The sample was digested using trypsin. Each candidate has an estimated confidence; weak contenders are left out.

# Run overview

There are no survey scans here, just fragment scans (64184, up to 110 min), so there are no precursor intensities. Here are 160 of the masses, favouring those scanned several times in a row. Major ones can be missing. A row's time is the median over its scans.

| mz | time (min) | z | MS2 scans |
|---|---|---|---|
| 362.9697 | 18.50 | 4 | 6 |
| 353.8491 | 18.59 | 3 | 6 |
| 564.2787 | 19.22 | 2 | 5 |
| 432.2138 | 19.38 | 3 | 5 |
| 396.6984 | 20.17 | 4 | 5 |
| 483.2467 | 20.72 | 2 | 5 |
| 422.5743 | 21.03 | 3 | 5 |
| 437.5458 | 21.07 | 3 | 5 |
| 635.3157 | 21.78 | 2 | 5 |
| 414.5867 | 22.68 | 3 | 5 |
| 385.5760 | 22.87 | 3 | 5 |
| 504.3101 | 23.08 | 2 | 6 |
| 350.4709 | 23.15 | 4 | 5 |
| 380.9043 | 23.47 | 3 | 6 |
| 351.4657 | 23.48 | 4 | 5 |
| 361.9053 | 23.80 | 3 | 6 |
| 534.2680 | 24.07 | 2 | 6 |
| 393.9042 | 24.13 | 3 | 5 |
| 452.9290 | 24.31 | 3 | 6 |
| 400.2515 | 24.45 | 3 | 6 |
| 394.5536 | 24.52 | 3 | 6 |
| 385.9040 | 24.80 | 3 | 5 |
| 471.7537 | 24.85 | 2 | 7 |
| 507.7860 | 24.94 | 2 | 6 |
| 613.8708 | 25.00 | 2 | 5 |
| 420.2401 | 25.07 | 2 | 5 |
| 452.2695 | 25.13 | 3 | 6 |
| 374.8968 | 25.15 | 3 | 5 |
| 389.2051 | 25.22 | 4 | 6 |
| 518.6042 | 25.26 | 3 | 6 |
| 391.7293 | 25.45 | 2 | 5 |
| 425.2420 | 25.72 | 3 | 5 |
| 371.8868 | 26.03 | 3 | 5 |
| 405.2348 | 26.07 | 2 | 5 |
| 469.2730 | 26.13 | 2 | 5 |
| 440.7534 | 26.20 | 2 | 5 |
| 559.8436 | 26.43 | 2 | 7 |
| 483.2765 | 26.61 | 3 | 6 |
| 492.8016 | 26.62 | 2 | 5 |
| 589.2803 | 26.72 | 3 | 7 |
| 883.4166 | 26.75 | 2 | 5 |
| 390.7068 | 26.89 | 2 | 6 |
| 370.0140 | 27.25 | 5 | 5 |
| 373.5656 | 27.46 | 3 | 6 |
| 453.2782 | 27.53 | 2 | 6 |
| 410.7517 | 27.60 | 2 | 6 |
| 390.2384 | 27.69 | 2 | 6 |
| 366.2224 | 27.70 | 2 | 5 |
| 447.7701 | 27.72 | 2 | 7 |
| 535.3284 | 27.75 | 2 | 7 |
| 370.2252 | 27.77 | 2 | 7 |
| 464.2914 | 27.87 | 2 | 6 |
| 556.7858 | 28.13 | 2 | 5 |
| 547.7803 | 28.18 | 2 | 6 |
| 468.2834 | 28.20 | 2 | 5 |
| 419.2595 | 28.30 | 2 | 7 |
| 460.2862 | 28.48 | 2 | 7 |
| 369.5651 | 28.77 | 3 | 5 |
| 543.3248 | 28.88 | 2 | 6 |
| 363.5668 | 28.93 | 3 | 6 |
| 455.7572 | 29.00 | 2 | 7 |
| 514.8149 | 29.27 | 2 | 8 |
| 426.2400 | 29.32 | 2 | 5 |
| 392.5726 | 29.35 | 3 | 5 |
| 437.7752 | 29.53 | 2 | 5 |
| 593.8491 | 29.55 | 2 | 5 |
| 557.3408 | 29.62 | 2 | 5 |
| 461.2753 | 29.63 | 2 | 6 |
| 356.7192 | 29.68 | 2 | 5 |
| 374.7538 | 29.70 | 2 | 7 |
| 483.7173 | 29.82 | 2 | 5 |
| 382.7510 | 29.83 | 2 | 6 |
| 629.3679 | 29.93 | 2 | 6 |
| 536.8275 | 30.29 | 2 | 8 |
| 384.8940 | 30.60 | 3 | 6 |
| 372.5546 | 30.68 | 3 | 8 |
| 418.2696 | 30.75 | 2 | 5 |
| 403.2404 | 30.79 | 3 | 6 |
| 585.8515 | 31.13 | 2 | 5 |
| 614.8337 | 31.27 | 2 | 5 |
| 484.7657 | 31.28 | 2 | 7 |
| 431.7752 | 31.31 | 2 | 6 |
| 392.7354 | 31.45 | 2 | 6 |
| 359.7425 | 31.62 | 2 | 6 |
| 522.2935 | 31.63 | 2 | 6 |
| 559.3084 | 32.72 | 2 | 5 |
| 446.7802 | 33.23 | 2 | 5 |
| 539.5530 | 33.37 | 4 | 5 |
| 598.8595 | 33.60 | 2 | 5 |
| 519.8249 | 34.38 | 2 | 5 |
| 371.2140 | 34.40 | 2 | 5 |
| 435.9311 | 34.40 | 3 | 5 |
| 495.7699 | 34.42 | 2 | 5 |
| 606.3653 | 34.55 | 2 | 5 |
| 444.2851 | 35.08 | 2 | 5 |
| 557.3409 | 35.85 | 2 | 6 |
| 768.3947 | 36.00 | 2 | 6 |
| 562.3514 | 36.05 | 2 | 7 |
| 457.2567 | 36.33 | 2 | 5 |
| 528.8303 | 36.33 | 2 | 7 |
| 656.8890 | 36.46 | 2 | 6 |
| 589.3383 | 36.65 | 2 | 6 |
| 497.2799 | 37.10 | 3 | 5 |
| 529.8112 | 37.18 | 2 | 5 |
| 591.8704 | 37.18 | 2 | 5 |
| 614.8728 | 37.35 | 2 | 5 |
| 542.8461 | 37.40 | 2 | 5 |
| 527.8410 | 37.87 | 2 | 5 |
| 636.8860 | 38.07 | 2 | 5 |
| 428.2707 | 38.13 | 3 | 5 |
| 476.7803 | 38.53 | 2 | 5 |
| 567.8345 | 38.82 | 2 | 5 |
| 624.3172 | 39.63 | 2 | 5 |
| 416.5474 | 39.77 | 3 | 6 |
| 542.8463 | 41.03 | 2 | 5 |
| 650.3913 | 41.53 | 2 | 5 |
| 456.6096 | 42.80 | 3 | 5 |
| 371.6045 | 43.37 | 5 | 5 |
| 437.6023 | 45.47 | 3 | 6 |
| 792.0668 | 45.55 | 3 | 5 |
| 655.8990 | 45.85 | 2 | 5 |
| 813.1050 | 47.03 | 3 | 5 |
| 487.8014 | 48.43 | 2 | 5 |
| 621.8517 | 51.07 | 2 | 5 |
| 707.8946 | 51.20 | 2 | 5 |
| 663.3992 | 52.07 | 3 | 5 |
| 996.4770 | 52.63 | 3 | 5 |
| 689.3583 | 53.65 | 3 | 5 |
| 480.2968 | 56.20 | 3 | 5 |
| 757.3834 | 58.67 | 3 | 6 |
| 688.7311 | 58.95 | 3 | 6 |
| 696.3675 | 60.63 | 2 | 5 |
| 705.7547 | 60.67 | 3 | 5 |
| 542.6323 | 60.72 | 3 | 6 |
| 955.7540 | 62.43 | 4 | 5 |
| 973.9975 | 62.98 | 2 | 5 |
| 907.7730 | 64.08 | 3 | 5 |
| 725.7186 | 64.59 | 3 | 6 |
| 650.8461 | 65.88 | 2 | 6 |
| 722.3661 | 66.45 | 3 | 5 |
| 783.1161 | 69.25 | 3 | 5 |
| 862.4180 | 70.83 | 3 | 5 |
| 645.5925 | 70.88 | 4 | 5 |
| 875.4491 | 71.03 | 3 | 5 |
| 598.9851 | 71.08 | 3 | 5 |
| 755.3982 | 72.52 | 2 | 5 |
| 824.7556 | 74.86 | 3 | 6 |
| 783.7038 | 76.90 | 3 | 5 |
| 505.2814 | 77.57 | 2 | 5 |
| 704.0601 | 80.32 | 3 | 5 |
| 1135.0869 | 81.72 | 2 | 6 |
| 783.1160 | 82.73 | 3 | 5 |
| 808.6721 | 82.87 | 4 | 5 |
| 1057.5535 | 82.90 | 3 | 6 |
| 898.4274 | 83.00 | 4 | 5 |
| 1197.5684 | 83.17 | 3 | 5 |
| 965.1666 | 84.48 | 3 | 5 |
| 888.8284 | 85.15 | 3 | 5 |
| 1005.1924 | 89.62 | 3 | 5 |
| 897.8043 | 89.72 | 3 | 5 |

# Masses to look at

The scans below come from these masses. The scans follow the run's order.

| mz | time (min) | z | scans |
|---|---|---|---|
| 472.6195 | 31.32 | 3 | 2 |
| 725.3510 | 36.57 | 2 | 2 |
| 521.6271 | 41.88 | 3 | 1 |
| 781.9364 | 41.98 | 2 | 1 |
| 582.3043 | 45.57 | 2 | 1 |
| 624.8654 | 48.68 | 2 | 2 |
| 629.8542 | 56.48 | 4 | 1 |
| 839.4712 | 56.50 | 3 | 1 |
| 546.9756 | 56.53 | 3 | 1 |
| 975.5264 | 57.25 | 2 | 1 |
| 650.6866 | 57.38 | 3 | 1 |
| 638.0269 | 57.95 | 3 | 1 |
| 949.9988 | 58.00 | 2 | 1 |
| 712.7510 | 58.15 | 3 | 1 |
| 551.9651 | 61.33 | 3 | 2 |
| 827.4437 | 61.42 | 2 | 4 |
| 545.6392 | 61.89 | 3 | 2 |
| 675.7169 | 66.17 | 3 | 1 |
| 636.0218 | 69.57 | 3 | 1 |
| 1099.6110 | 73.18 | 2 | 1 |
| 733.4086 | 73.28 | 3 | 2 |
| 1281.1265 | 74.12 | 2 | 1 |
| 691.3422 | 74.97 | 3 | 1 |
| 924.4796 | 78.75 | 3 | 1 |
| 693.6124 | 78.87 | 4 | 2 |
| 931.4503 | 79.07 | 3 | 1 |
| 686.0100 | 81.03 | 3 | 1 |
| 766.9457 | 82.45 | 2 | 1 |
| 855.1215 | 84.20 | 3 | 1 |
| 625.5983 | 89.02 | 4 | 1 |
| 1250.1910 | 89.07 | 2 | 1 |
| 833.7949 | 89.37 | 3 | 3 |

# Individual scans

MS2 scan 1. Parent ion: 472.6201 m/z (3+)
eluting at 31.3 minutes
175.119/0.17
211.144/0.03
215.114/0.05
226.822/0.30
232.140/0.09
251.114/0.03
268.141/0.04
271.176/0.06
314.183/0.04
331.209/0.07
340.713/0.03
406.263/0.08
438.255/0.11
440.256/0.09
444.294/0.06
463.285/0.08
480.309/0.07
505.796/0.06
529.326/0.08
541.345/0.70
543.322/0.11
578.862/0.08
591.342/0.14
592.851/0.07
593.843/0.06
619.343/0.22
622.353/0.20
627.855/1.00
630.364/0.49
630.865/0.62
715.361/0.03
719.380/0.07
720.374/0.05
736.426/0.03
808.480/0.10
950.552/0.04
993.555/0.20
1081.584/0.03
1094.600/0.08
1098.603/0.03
Explained peaks: {"y1": 175.119, "y2-NH3": 215.114, "y2": 232.140, "y5^2+": 271.176, "y3-NH3": 314.183, "y3": 331.209, "y6-NH3^2+": 340.713, "b1": 406.263, "b5^2+": 438.255, "y4": 444.294, "b2": 463.285, "y9^2+": 505.796, "y5": 541.345, "b7^2+": 543.322, "b3": 591.342, "b8^2+": 592.851, "y7-NH3": 808.480, "y9-NH3": 993.555}
Sequence: (tmtpro)-TGQQRPLVGR 0.99

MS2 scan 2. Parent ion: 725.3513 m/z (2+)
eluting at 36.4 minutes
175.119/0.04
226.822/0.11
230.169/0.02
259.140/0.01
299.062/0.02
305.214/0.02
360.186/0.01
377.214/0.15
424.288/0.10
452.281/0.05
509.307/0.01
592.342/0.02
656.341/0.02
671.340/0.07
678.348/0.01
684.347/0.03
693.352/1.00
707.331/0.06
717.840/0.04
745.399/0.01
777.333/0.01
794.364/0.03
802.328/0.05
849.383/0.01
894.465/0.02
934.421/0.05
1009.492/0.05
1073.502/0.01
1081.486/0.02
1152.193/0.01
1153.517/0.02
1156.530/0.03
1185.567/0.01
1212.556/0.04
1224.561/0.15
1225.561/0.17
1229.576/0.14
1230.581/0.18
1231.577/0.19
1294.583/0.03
Explained peaks: {"y1": 175.119, "y2-NH3": 259.140, "cleaved tag": 305.214, "y3-NH3": 360.186, "y3": 377.214, "a1": 424.288, "b1": 452.281, "b2": 509.307, "b3-CH4SO": 592.342, "b3": 656.341, "precursor-CH4SO^2+": 693.352, "y6": 707.331, "y7-NH3": 777.333, "y7": 794.364, "b6-CH4SO": 894.465, "y9-CH4SO": 934.421, "b7-CH4SO": 1009.492, "b8-H2O": 1156.530}
Sequence: (tmtpro)-FGM(ox)SSQDTTR 0.99

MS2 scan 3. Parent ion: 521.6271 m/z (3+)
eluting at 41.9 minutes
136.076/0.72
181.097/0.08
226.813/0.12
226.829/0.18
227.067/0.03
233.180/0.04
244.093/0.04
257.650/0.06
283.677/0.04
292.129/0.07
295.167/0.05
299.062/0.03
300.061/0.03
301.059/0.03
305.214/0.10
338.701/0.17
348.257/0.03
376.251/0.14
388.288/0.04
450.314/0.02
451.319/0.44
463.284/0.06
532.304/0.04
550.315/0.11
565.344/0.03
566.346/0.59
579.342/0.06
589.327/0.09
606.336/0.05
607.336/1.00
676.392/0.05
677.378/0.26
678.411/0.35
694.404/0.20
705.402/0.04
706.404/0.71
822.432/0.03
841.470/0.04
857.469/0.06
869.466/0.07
Explained peaks: {"imm. Y": 136.076, "QD internal": 244.093, "y2^2+": 283.677, "YQ internal": 292.129, "cleaved tag": 305.214, "y3-H2O^2+": 338.701, "a1": 348.257, "b1": 376.251, "y1": 451.319, "b2": 463.284, "b3-H2O": 532.304, "b3": 550.315, "y2": 566.346, "a4": 579.342, "b4-H2O": 589.327, "b4": 607.336, "y3-H2O": 676.392, "y3-NH3": 677.378, "a5": 678.411, "y3": 694.404, "b5": 706.404, "a6": 841.470, "y4": 857.469, "b6": 869.466}
Sequence: (tmtpro)-ASSGVYQDK(tmtpro) 0.99

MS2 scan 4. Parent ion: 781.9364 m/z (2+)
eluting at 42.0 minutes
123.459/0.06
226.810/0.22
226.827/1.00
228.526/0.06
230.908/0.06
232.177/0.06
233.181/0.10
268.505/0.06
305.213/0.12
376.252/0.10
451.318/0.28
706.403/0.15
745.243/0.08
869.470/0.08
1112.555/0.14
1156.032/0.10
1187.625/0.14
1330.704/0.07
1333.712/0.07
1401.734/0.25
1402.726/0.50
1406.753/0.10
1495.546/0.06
The same neutral mass as scan 3, in a different charge state and at about the same time. Shared peaks include scan 3's b1, b5, b6 and y1.
Explained peaks: {"cleaved tag": 305.213, "b1": 376.252, "y1": 451.318, "b5": 706.403, "b6": 869.470, "b8": 1112.555, "y8": 1187.625}
Sequence: (tmtpro)-ASSGVYQDK(tmtpro) 0.98

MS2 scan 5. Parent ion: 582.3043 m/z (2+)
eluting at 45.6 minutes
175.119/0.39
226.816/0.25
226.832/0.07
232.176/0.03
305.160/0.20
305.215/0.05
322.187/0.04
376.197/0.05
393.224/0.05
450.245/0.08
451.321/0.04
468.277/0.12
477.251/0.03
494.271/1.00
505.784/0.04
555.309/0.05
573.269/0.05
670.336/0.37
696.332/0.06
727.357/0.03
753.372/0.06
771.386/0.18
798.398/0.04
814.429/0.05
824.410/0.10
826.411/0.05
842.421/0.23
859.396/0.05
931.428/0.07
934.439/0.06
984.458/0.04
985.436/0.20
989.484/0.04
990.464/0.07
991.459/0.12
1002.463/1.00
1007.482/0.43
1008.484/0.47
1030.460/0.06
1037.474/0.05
Explained peaks: {"y1": 175.119, "y2-NH3": 305.160, "cleaved tag": 305.215, "y2": 322.187, "y3-NH3": 376.197, "y3": 393.224, "b1": 468.277, "y4": 494.271, "b2": 555.309, "b3": 670.336, "y6": 696.332, "b4-H2O": 753.372, "b4": 771.386, "a5": 814.429, "b5-H2O": 824.410, "b5": 842.421, "b6": 989.484}
Sequence: (tmtpro)-YSDTAFR 0.99

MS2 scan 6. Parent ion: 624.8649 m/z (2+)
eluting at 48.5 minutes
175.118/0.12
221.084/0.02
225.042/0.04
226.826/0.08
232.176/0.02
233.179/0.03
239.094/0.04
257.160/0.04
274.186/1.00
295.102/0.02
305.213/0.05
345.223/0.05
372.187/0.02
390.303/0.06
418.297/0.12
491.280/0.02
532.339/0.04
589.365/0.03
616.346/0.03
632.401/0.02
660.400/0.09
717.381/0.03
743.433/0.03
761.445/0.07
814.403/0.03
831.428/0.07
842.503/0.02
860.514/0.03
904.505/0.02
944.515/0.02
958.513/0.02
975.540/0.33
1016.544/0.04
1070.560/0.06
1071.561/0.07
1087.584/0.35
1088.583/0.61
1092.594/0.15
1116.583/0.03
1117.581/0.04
Explained peaks: {"y1": 175.118, "y2-NH3": 257.160, "y2": 274.186, "cleaved tag": 305.213, "y3-NH3": 372.187, "a1": 390.303, "b1": 418.297, "b2": 532.339, "b3": 589.365, "precursor-NH3^2+": 616.346, "a4": 632.401, "b4": 660.400, "y7": 717.381, "b5-H2O": 743.433, "b5": 761.445, "y8-NH3": 814.403, "y8": 831.428, "b6-H2O": 842.503, "b6": 860.514, "b7-NH3": 958.513, "b7": 975.540}
Sequence: (tmtpro)-INGATVDVR 0.99

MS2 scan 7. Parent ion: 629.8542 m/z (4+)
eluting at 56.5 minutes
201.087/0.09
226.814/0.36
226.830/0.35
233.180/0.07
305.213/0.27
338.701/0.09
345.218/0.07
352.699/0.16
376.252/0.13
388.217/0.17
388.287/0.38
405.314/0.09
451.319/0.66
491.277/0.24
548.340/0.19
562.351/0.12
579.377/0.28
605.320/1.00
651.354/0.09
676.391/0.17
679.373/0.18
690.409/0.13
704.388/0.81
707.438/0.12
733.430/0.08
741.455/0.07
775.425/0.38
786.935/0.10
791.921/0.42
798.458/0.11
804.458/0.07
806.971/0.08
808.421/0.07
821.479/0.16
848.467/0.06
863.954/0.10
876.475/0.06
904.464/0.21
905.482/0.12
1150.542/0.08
Explained peaks: {"AE internal": 201.087, "cleaved tag": 305.213, "b1": 376.252, "y1": 451.319, "b2": 491.277, "y2-NH3": 562.351, "y2": 579.377, "b4": 605.320, "a5": 676.391, "MDK(tmtpro) internal": 679.373, "y3-NH3": 690.409, "b5": 704.388, "y3": 707.438, "y7^2+": 741.455, "b6": 775.425, "b10^2+": 791.921, "y8-NH3^2+": 798.458, "y4-NH3": 804.458, "y8^2+": 806.971, "EMDK(tmtpro) internal": 808.421, "y4": 821.479, "b11^2+": 848.467, "a7": 876.475, "b7": 904.464, "b12^2+": 905.482, "b9": 1150.542}
Sequence: (tmtpro)-AN(deam)GGVAEMDK(tmtpro)INQQK(tmtpro) 0.99

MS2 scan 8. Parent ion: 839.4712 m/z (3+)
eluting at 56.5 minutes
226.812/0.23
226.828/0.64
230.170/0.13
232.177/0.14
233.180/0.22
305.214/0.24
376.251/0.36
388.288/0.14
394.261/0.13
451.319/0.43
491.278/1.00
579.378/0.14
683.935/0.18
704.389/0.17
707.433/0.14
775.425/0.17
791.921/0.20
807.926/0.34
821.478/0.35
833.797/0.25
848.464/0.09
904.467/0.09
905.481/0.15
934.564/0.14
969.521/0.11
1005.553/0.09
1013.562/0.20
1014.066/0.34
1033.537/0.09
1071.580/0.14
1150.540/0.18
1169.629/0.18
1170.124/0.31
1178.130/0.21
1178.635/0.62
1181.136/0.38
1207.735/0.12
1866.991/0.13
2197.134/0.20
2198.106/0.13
The same neutral mass as scan 7, in a different charge state and at about the same time. Recurring here: scan 7's b9, b10^2+, b11^2+, b12^2+, y1, y2, y3 and y4.
Explained peaks: {"cleaved tag": 305.214, "b1": 376.251, "y1": 451.319, "b2": 491.278, "y2": 579.378, "y6^2+": 683.935, "b5": 704.389, "y3": 707.433, "b6": 775.425, "b10^2+": 791.921, "y4": 821.478, "precursor-NH3^3+": 833.797, "b11^2+": 848.464, "b7": 904.467, "b12^2+": 905.481, "y5": 934.564, "b13^2+": 969.521, "y13^2+": 1013.562, "y13^2+ M+1": 1014.066, "b14^2+": 1033.537, "b9": 1150.540}
Sequence: (tmtpro)-AN(deam)GGVAEMDK(tmtpro)INQQK(tmtpro) 0.99

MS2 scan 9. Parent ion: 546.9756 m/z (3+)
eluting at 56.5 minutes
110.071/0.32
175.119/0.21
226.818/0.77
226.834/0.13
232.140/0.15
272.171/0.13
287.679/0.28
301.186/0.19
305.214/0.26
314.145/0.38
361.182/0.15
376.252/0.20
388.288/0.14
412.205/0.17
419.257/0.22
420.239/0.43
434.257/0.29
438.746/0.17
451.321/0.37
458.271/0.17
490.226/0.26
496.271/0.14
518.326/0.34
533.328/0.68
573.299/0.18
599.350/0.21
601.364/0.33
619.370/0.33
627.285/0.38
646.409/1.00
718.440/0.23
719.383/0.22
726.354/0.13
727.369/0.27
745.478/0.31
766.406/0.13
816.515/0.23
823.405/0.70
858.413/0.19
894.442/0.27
Explained peaks: {"imm. H": 110.071, "y1": 175.119, "y2": 232.140, "cleaved tag": 305.214, "y5^2+": 314.145, "y3": 361.182, "y7^2+": 412.205, "b1": 420.239, "y4": 490.226, "b2": 533.328, "y5": 627.285, "b3": 646.409, "y6": 726.354, "b4": 745.478, "b5": 816.515, "y7": 823.405, "y8": 894.442}
Sequence: (tmtpro)-DILVAPVHEEGR 0.99

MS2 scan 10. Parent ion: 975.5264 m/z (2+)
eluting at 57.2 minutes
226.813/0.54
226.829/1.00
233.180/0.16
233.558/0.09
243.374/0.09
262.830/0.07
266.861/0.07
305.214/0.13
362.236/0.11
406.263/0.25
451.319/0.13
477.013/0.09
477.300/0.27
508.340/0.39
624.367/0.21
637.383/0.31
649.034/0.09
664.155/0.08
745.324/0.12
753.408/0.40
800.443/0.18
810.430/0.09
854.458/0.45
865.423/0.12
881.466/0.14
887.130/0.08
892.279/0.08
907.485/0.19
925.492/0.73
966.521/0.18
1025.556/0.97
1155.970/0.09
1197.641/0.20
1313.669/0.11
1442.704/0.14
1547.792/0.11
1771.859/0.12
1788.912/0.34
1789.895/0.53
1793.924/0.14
Explained peaks: {"cleaved tag": 305.214, "b1": 406.263, "y1": 451.319, "b2": 477.300, "y2": 508.340, "b3": 624.367, "y3": 637.383, "b4": 753.408, "y4": 800.443, "b5": 854.458, "b6-H2O": 907.485, "b6": 925.492, "precursor-H2O^2+": 966.521, "y6": 1025.556, "y8": 1197.641, "b9": 1313.669, "b10": 1442.704}
Sequence: (tmtpro)-TAFETAPQYEGK(tmtpro) 0.99

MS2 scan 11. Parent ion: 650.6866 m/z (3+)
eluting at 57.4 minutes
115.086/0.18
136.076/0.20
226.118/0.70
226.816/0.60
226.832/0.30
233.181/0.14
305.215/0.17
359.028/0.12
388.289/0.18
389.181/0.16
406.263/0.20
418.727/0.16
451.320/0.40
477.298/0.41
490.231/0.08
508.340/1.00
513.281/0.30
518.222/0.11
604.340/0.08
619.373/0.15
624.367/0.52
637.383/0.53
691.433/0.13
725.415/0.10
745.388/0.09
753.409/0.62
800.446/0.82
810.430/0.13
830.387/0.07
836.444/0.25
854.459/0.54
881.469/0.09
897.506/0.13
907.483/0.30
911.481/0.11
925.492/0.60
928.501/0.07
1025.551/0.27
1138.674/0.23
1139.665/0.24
The same neutral mass as scan 10, at another charge and at about the same time. The peaks in common include scan 10's b4, b5, b6, y1, y2, y3, y4 and y6.
Explained peaks: {"imm. Y": 136.076, "PQ internal": 226.118, "cleaved tag": 305.215, "PQY internal": 389.181, "b1": 406.263, "y1": 451.320, "b2": 477.298, "y2": 508.340, "y6^2+": 513.281, "PQYE internal": 518.222, "y3-H2O": 619.373, "b3": 624.367, "y3": 637.383, "a4": 725.415, "b4": 753.409, "y4": 800.446, "b5-H2O": 836.444, "b5": 854.459, "b6-H2O": 907.483, "y5-NH3": 911.481, "b6": 925.492, "y5": 928.501, "y6": 1025.551}
Sequence: (tmtpro)-TAFETAPQYEGK(tmtpro) 0.99

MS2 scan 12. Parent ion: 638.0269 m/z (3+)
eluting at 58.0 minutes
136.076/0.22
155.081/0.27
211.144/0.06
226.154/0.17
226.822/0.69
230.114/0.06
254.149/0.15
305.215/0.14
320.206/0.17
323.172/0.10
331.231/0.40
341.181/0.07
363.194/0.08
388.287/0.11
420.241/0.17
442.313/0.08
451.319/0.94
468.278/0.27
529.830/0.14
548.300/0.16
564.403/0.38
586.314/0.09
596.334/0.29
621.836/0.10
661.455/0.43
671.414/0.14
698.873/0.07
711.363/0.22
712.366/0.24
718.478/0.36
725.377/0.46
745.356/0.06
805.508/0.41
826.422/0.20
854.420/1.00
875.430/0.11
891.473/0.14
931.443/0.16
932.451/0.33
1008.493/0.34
Explained peaks: {"imm. Y": 136.076, "PG internal": 155.081, "PL internal": 211.144, "PGV internal": 254.149, "cleaved tag": 305.215, "y3^2+": 331.231, "PGVS internal": 341.181, "y1": 451.319, "b1": 468.278, "y8^2+": 529.830, "y2": 564.403, "b2": 596.334, "y3": 661.455, "y4": 718.478, "b3": 725.377, "y5": 805.508, "a4": 826.422, "b4": 854.420, "b6": 1008.493}
Sequence: (tmtpro)-YQEEPGVSGPLK(tmtpro) 0.99

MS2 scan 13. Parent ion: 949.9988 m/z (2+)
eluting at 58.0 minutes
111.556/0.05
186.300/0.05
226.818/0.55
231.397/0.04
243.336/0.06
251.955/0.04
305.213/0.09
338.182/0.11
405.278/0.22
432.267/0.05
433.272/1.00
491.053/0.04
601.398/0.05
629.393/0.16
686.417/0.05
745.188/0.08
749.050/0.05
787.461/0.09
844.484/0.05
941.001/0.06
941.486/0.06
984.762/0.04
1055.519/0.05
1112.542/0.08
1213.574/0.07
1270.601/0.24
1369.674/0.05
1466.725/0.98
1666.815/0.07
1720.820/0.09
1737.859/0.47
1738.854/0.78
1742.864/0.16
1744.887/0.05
Explained peaks: {"cleaved tag": 305.213, "y2": 338.182, "a1": 405.278, "b1": 433.272, "a3": 601.398, "b3": 629.393, "b4": 686.417, "b5": 787.461, "b6": 844.484, "precursor-H2O^2+": 941.001, "precursor-NH3^2+": 941.486, "y8": 1055.519, "y9": 1112.542, "y10": 1213.574, "y11": 1270.601, "y12": 1369.674, "y13": 1466.725}
Sequence: (tmtpro)-QPVGTGPYQLSEYR 0.99

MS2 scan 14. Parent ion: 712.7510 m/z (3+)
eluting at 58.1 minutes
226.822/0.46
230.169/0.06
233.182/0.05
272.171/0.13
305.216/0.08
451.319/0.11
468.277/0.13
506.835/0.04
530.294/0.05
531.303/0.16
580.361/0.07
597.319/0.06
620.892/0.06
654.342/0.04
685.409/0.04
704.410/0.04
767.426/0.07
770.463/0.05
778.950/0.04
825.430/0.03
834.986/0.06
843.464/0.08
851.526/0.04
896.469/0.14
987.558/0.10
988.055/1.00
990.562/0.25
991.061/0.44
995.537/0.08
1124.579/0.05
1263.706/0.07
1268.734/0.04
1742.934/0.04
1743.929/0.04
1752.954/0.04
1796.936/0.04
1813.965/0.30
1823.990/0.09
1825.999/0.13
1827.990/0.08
Explained peaks: {"cleaved tag": 305.216, "y1": 451.319, "b1": 468.277, "y3^2+": 506.835, "y2": 580.361, "b2": 597.319, "y5^2+": 620.892, "b3": 654.342, "y6^2+": 685.409, "b4": 767.426, "y8^2+": 770.463, "b8^2+": 778.950, "y9^2+": 834.986, "b9^2+": 843.464, "b5": 896.469, "b6": 995.537, "b7": 1124.579}
Sequence: (tmtpro)-YEGLEVEK(tmtpro)EK(tmtpro) 0.99

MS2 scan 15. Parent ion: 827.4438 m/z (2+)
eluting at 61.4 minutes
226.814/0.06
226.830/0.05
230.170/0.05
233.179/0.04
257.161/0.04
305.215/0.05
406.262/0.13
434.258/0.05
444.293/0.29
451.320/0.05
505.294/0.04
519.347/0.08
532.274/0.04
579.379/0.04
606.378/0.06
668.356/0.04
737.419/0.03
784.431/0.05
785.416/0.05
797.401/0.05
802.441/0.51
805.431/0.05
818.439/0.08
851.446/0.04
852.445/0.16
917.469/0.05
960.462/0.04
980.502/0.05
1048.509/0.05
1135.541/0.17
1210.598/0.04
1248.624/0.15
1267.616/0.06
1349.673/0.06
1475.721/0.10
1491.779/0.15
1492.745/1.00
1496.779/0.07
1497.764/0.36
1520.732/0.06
Explained peaks: {"y2-NH3": 257.161, "cleaved tag": 305.215, "b1": 406.262, "y4": 444.293, "b2": 519.347, "b3": 606.378, "b4": 737.419, "y7-H2O": 784.431, "y7-NH3": 785.416, "y7": 802.441, "precursor-H2O^2+": 818.439, "b5": 852.445, "y8": 917.469, "b6": 980.502, "y9": 1048.509, "y10": 1135.541, "b8": 1210.598, "y11": 1248.624, "b9": 1267.616}
Sequence: (tmtpro)-TISMDQTEGLVR 0.99

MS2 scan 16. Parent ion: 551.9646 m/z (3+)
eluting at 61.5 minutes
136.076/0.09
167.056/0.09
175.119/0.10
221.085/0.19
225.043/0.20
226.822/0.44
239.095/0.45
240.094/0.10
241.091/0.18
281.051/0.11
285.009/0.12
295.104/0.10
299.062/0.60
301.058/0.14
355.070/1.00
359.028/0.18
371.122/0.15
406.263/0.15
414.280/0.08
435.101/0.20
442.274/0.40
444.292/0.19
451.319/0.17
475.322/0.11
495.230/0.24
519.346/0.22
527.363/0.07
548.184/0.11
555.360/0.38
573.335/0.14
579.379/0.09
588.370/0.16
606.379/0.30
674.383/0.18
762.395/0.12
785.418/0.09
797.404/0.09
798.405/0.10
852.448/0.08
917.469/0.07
Same neutral mass as scan 15, at another charge and at about the same time. Recurring here: that scan's b1, b2, b3, b5, y4 and y8.
Explained peaks: {"y1": 175.119, "b1": 406.263, "y4": 444.292, "b2": 519.346, "y5": 573.335, "b3-H2O": 588.370, "b3": 606.379, "y6": 674.383, "y7-NH3": 785.418, "b5": 852.448, "y8": 917.469}
Sequence: (tmtpro)-TISMDQTEGLVR 0.99

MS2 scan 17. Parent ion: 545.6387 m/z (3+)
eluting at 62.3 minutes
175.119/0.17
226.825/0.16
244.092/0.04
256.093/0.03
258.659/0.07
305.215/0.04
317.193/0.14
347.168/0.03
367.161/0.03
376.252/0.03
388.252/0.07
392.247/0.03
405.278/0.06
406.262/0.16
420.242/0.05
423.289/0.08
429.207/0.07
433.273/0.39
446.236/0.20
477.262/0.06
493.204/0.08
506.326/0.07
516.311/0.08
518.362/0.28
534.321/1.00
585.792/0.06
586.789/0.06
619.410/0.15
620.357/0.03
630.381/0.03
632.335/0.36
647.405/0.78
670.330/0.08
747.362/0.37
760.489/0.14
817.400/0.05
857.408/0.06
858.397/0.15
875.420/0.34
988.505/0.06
Explained peaks: {"y1": 175.119, "QD internal": 244.092, "cleaved tag": 305.215, "y3": 317.193, "b1": 406.262, "y4-NH3": 429.207, "y4": 446.236, "a2": 506.326, "b2-H2O": 516.311, "b2": 534.321, "a3": 619.410, "b3-NH3": 630.381, "y6": 632.335, "b3": 647.405, "y7": 747.362, "b4": 760.489, "y8-H2O": 857.408, "y8-NH3": 858.397, "y8": 875.420, "y9": 988.505}
Sequence: (tmtpro)-TQLLQDSVEAAR 0.99

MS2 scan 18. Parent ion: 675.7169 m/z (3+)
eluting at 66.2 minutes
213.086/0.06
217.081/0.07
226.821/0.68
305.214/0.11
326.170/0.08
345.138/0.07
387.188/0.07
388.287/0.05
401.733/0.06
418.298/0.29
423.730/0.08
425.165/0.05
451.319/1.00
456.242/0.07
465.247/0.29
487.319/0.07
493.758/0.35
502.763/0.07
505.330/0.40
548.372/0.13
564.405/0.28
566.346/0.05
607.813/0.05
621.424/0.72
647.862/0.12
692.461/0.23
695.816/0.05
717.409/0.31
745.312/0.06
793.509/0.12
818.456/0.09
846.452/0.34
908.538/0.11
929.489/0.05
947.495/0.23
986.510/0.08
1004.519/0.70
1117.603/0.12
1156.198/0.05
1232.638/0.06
Explained peaks: {"PD internal": 213.086, "DT internal": 217.081, "cleaved tag": 305.214, "DTAG internal": 345.138, "TGID internal": 387.188, "b1": 418.298, "y1": 451.319, "b2-H2O": 487.319, "b2": 505.330, "y2": 564.405, "y3": 621.424, "y4": 692.461, "b4": 717.409, "y5": 793.509, "a5": 818.456, "b5": 846.452, "y6": 908.538, "b6-H2O": 929.489, "b6": 947.495, "b7-H2O": 986.510, "b7": 1004.519, "b8": 1117.603, "b9": 1232.638}
Sequence: (tmtpro)-ISPDQ(deam)TGIDTAGIK(tmtpro) 0.99

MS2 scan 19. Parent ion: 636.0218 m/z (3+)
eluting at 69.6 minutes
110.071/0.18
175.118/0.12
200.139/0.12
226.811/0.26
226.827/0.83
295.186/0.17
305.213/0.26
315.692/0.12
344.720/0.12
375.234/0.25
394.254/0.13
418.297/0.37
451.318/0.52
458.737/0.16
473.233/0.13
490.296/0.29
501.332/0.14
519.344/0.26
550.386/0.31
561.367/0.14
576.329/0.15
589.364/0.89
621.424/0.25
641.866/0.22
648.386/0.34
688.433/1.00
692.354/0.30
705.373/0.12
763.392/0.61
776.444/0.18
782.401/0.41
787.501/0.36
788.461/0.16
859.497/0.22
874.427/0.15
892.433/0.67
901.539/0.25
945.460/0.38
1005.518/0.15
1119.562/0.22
Explained peaks: {"y1": 175.118, "cleaved tag": 305.213, "y3": 375.234, "y4-NH3": 473.233, "b2": 490.296, "a3": 561.367, "b3": 589.364, "b4": 688.433, "y6": 692.354, "y7": 763.392, "b5": 787.501, "y8-H2O": 874.427, "y8": 892.433, "b6": 901.539, "y9": 1005.518, "y10": 1119.562}
Sequence: (tmtpro)-QGVVVNIEATTDSIR 0.99

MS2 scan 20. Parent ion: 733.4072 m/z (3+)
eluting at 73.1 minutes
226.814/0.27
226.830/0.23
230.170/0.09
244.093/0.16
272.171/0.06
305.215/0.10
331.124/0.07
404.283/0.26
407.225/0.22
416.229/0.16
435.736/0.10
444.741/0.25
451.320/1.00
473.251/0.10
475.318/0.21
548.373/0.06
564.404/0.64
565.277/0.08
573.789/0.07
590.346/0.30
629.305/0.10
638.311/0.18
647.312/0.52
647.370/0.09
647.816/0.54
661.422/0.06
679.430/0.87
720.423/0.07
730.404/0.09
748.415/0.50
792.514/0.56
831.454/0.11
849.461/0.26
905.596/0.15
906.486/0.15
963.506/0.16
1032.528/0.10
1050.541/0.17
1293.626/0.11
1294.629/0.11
Explained peaks: {"NE internal": 244.093, "cleaved tag": 305.215, "SNE internal": 331.124, "b1": 404.283, "y1": 451.320, "b2": 475.318, "y2": 564.404, "b3": 590.346, "b4": 647.370, "y3-H2O": 661.422, "y3": 679.430, "a5": 720.423, "b5-H2O": 730.404, "b5": 748.415, "y4": 792.514, "b6-H2O": 831.454, "b6": 849.461, "y5": 905.596, "b7": 906.486, "b8": 963.506, "b9-H2O": 1032.528, "b9": 1050.541, "b11": 1293.626, "b11 M+1": 1294.629}
Sequence: (tmtpro)-VADGTTGGSNELLDLK(tmtpro) 0.99

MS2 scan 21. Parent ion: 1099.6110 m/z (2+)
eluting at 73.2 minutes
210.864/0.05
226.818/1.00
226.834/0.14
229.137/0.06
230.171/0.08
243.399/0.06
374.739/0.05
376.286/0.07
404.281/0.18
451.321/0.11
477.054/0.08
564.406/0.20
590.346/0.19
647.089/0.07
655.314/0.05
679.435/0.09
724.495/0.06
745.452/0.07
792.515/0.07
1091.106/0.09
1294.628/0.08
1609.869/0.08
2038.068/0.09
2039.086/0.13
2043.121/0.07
Same neutral mass as scan 20, in a different charge state and at about the same time. The peaks in common include that scan's b1, b3, y1, y2, y3 and y4.
Explained peaks: {"a1": 376.286, "b1": 404.281, "y1": 451.321, "y2": 564.406, "b3": 590.346, "y3": 679.435, "y4": 792.515, "precursor-NH3^2+": 1091.106}
Sequence: (tmtpro)-VADGTTGGSNELLDLK(tmtpro) 0.90

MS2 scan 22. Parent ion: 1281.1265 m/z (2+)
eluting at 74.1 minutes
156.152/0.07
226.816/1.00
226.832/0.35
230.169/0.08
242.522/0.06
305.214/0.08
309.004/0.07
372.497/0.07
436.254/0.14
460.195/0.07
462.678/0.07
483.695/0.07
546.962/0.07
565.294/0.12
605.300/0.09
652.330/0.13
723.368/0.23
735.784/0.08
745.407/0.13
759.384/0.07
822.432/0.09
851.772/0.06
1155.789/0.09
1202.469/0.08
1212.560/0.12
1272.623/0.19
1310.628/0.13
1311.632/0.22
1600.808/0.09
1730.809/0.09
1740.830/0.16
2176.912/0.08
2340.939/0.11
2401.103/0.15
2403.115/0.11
Explained peaks: {"cleaved tag": 305.214, "b1": 436.254, "b2": 565.294, "y6": 605.300, "b3": 652.330, "b4": 723.368, "b5": 822.432, "precursor-NH3^2+": 1272.623, "y12": 1310.628, "b12": 1600.808}
Sequence: (tmtpro)-MESAVSNLDVSYENLSAANSR 0.90

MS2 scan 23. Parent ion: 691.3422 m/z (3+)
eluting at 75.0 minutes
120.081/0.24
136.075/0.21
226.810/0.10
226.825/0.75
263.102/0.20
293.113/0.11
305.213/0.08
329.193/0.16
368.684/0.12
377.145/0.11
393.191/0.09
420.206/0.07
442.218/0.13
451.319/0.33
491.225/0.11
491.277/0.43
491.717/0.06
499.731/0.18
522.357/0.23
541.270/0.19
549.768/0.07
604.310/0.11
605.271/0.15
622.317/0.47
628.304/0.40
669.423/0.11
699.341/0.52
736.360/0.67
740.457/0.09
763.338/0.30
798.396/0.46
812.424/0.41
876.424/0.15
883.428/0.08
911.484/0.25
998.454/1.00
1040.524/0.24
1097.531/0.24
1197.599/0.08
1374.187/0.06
Explained peaks: {"imm. F": 120.081, "FD internal": 263.102, "cleaved tag": 305.213, "y3-CH4SO": 329.193, "NFD internal": 377.145, "y3": 393.191, "b2": 491.277, "y5-CH4SO": 541.270, "b3-H2O": 604.310, "y5": 605.271, "b3": 622.317, "y6-CH4SO": 628.304, "y7-CH4SO": 699.341, "b4": 736.360, "y7": 763.338, "y8-CH4SO": 812.424, "y8": 876.424, "b5": 883.428, "b6": 998.454, "b7": 1097.531}
Sequence: (tmtpro)-GEMNFDVVIASPDAM(ox)R 0.99
Likely interfering peptide: (tmtpro)-NDTYLEYEAFAK(tmtpro) [z=3] - y1 451.319, y2 522.357, y3 669.423, y4 740.457, b4 798.396, b6 1040.524

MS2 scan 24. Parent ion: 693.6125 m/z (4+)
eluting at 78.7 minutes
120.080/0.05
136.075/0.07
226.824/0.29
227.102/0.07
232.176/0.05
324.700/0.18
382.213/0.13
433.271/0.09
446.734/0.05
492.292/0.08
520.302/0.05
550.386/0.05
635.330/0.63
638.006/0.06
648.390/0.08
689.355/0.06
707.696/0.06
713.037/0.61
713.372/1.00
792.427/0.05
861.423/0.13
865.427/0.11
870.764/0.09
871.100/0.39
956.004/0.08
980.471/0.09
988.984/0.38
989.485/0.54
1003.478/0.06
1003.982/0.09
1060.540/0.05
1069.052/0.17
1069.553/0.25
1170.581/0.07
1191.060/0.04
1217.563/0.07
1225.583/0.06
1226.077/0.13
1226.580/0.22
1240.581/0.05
Explained peaks: {"imm. F": 120.080, "imm. Y": 136.075, "y5^2+": 324.700, "y6^2+": 382.213, "b1": 433.271, "y7^2+": 446.734, "y4": 492.292, "b2": 520.302, "b3": 635.330, "y5": 648.390, "precursor-NH3^4+": 689.355, "y14^3+": 713.037, "y14^3+ M+1": 713.372, "y10-NH3^2+": 792.427, "b5": 861.423, "y12^2+": 956.004, "y14-NH3^2+": 1060.540, "y14^2+": 1069.052, "y14^2+ M+1": 1069.553}
Sequence: (tmtpro)-QSDPEYFFK(tmtpro)EEDRLFGR 0.99

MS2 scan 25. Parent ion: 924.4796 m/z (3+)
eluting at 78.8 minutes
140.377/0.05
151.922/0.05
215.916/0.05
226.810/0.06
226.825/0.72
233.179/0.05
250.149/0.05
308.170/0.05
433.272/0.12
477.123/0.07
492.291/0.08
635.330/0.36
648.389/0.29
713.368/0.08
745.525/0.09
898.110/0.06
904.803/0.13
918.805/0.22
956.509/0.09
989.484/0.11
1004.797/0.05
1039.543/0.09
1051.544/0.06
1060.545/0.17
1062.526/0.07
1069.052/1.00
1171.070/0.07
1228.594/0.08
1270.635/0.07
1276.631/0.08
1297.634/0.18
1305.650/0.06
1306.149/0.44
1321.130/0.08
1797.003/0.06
The same neutral mass as scan 24, at another charge and at about the same time. Recurring here: scan 24's b1, b3, y4, y5 and y14^2+.
Explained peaks: {"b1": 433.272, "y4": 492.291, "b3": 635.330, "y5": 648.389, "precursor-NH3^3+": 918.805, "y14-NH3^2+": 1060.545, "b12^2+": 1062.526, "y14^2+": 1069.052, "b15^2+": 1270.635}
Sequence: (tmtpro)-QSDPEYFFK(tmtpro)EEDRLFGR 0.90

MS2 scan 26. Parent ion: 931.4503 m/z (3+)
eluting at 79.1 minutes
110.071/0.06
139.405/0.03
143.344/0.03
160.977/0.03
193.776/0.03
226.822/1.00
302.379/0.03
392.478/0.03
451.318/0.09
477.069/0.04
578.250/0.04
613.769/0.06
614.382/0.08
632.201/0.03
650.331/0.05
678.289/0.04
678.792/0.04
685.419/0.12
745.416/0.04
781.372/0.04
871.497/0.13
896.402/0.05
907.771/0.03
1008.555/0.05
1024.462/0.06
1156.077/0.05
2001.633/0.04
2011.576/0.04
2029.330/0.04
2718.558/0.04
Explained peaks: {"imm. H": 110.071, "y1": 451.318, "y2": 614.382, "b3": 650.331, "y3": 685.419, "b4": 781.372, "y4": 871.497, "b5": 896.402, "y5": 1008.555, "b6": 1024.462}
Sequence: (tmtpro)-TEDMDQMAEMGVAAHWAYK(tmtpro) 0.99

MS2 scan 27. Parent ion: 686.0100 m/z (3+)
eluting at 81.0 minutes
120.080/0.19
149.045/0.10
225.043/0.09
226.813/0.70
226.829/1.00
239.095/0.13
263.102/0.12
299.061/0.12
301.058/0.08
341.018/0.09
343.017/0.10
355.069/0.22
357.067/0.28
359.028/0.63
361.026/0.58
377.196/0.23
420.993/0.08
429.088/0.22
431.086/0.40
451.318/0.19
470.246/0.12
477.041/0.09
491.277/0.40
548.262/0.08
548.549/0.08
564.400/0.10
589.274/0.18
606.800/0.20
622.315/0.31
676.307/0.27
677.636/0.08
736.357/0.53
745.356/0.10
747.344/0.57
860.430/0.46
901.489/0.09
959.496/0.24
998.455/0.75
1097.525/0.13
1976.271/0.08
Against scan 23, the neutral mass is about 16.00 Da lighter. Recurring here: scan 23's b2, b3, b4, b6 and b7. Shifted by that mass: scan 23's y3 to 377.196, y5 to 589.274, y7 to 747.344, y8 to 860.430.
Explained peaks: {"imm. F": 120.080, "FD internal": 263.102, "y3": 377.196, "b2": 491.277, "y5": 589.274, "b3": 622.315, "y6": 676.307, "b4": 736.357, "y7": 747.344, "y8": 860.430, "y9": 959.496, "b6": 998.455, "b7": 1097.525}
Sequence: (tmtpro)-GEMNFDVVIASPDAMR 0.99

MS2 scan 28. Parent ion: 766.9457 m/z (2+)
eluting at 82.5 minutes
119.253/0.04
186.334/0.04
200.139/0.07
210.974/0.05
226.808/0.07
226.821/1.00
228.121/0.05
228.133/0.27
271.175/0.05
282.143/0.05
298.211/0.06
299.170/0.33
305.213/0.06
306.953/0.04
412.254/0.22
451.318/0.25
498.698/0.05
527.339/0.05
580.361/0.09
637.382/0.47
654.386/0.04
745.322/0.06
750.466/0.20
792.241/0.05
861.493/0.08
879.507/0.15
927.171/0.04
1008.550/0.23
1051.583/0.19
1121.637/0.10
Explained peaks: {"a2": 200.139, "b2": 228.133, "a3": 271.175, "b3-NH3": 282.143, "LAL internal": 298.211, "b3": 299.170, "cleaved tag": 305.213, "b4": 412.254, "y1": 451.318, "y2": 580.361, "y3": 637.382, "b6": 654.386, "y4": 750.466, "y5-H2O": 861.493, "y5": 879.507, "y6": 1008.550, "y7": 1121.637}
Sequence: NLALLEELGEK(tmtpro) 0.99

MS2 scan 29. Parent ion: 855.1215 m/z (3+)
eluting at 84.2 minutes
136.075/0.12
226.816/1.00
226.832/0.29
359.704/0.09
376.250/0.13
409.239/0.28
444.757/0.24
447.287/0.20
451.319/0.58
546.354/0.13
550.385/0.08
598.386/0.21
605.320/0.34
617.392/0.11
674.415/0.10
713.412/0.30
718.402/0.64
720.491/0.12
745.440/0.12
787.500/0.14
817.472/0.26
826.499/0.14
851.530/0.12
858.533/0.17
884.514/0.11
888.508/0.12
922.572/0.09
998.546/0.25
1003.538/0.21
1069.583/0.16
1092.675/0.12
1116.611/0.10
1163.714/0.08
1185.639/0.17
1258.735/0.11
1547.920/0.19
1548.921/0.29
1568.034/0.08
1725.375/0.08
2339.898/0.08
Explained peaks: {"imm. Y": 136.075, "y1": 451.319, "y2": 598.386, "b4": 605.320, "y3": 713.412, "b5": 718.402, "b6": 817.472, "y4": 826.499, "b7": 888.508, "y6": 998.546, "b8": 1003.538, "y7": 1069.583, "b9": 1116.611, "b10-H2O": 1185.639}
Sequence: (tmtpro)-GGGEIVADLSYQAGDIDFK(tmtpro) 0.99

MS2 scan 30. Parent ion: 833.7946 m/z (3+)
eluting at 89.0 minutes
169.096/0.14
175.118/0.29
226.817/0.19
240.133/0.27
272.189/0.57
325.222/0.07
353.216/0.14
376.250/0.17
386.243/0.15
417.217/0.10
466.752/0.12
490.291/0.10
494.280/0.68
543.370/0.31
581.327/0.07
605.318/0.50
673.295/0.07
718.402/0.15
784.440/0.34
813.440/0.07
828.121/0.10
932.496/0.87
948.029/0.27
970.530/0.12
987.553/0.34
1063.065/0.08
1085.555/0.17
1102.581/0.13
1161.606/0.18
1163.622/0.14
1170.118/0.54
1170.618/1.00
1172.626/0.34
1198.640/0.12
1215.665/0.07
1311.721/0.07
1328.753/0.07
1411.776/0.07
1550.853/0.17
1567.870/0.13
Explained peaks: {"PA internal": 169.096, "y1": 175.118, "PAA internal": 240.133, "y4^2+": 272.189, "PAAL internal": 353.216, "b1": 376.250, "y6^2+": 386.243, "b2": 490.291, "y8^2+": 494.280, "y4": 543.370, "PAALID internal": 581.327, "b3": 605.318, "b4": 718.402, "y14^2+": 784.440, "precursor-NH3^3+": 828.121, "b6": 932.496, "y17^2+": 948.029, "y8-NH3": 970.530, "y8": 987.553, "y9-NH3": 1085.555, "y9": 1102.581, "y10-NH3": 1198.640, "y10": 1215.665, "y11-NH3": 1311.721, "y11": 1328.753, "y14-NH3": 1550.853, "y14": 1567.870}
Sequence: (tmtpro)-ANDIDVPAALIDSEIDVLRR 0.99

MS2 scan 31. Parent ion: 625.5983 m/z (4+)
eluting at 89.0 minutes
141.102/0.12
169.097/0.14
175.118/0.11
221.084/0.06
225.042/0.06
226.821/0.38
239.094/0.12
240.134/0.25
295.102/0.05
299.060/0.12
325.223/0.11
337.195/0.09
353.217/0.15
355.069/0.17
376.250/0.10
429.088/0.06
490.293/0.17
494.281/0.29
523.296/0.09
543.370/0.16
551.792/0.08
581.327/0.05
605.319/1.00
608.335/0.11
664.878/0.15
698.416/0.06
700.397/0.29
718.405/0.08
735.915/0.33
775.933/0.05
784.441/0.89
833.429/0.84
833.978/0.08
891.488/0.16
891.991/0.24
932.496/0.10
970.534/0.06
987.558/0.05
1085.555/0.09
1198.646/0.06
The same neutral mass as scan 30, at another charge and at about the same time. Shared peaks include that scan's b3, b4, b6, y1, y4, y8, y8^2+ and y14^2+.
Explained peaks: {"PA-CO internal": 141.102, "PA internal": 169.097, "y1": 175.118, "PAA internal": 240.134, "PAAL internal": 353.217, "b1": 376.250, "b2": 490.293, "y8^2+": 494.281, "y14^3+": 523.296, "y4": 543.370, "y9^2+": 551.792, "PAALID internal": 581.327, "b3": 605.319, "y10^2+": 608.335, "y11^2+": 664.878, "y12^2+": 700.397, "b4": 718.405, "y13^2+": 735.915, "y14-NH3^2+": 775.933, "y14^2+": 784.441, "b5": 833.429, "y15^2+": 833.978, "y16^2+": 891.488, "y16^2+ M+1": 891.991, "b6": 932.496, "y8-NH3": 970.534, "y8": 987.558, "y9-NH3": 1085.555, "y10-NH3": 1198.646}
Sequence: (tmtpro)-ANDIDVPAALIDSEIDVLRR 0.99

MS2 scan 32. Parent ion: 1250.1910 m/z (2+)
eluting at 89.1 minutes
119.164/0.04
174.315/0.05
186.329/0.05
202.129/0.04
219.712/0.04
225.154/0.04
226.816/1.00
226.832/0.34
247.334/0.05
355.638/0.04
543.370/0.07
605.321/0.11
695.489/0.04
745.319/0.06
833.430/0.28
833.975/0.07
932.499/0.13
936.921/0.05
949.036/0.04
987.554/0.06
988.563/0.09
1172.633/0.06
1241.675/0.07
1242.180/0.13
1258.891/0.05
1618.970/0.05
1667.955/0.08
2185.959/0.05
The same neutral mass as scan 31, at another charge and at about the same time. The peaks in common include scan 31's b3, b5, b6, y4, y8 and y15^2+.
Explained peaks: {"y4": 543.370, "b3": 605.321, "b5": 833.430, "y15^2+": 833.975, "b6": 932.499, "y8": 987.554, "precursor-NH3^2+": 1241.675, "precursor-NH3^2+ M+1": 1242.180}
Sequence: (tmtpro)-ANDIDVPAALIDSEIDVLRR 0.90

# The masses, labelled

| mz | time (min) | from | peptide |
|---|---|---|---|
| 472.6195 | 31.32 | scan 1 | (tmtpro)-TGQQRPLVGR |
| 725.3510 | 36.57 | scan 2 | (tmtpro)-FGM(ox)SSQDTTR |
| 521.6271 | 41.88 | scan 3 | (tmtpro)-ASSGVYQDK(tmtpro) |
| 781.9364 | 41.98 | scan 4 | (tmtpro)-ASSGVYQDK(tmtpro) |
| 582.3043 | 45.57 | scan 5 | (tmtpro)-YSDTAFR |
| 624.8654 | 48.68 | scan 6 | (tmtpro)-INGATVDVR |
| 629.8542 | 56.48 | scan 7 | (tmtpro)-AN(deam)GGVAEMDK(tmtpro)INQQK(tmtpro) |
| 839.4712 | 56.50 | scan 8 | (tmtpro)-AN(deam)GGVAEMDK(tmtpro)INQQK(tmtpro) |
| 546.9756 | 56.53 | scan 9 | (tmtpro)-DILVAPVHEEGR |
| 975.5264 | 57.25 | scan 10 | (tmtpro)-TAFETAPQYEGK(tmtpro) |
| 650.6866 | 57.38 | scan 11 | (tmtpro)-TAFETAPQYEGK(tmtpro) |
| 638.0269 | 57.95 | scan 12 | (tmtpro)-YQEEPGVSGPLK(tmtpro) |
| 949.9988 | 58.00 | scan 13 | (tmtpro)-QPVGTGPYQLSEYR |
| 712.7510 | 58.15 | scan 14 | (tmtpro)-YEGLEVEK(tmtpro)EK(tmtpro) |
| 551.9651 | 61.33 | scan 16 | (tmtpro)-TISMDQTEGLVR |
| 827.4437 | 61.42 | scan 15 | (tmtpro)-TISMDQTEGLVR |
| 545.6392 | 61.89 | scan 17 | (tmtpro)-TQLLQDSVEAAR |
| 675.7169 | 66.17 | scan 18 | (tmtpro)-ISPDQ(deam)TGIDTAGIK(tmtpro) |
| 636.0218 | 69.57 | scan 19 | (tmtpro)-QGVVVNIEATTDSIR |
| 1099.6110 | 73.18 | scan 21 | (tmtpro)-VADGTTGGSNELLDLK(tmtpro) |
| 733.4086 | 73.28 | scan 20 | (tmtpro)-VADGTTGGSNELLDLK(tmtpro) |
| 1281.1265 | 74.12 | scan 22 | (tmtpro)-MESAVSNLDVSYENLSAANSR |
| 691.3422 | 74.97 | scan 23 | (tmtpro)-GEMNFDVVIASPDAM(ox)R |
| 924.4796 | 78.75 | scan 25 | (tmtpro)-QSDPEYFFK(tmtpro)EEDRLFGR |
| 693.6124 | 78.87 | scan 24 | (tmtpro)-QSDPEYFFK(tmtpro)EEDRLFGR |
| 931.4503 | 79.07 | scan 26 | (tmtpro)-TEDMDQMAEMGVAAHWAYK(tmtpro) |
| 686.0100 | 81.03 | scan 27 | (tmtpro)-GEMNFDVVIASPDAMR |
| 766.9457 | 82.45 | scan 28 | NLALLEELGEK(tmtpro) |
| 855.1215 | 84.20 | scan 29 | (tmtpro)-GGGEIVADLSYQAGDIDFK(tmtpro) |
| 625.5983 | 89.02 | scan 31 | (tmtpro)-ANDIDVPAALIDSEIDVLRR |
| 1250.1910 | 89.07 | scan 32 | (tmtpro)-ANDIDVPAALIDSEIDVLRR |
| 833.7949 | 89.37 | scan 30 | (tmtpro)-ANDIDVPAALIDSEIDVLRR |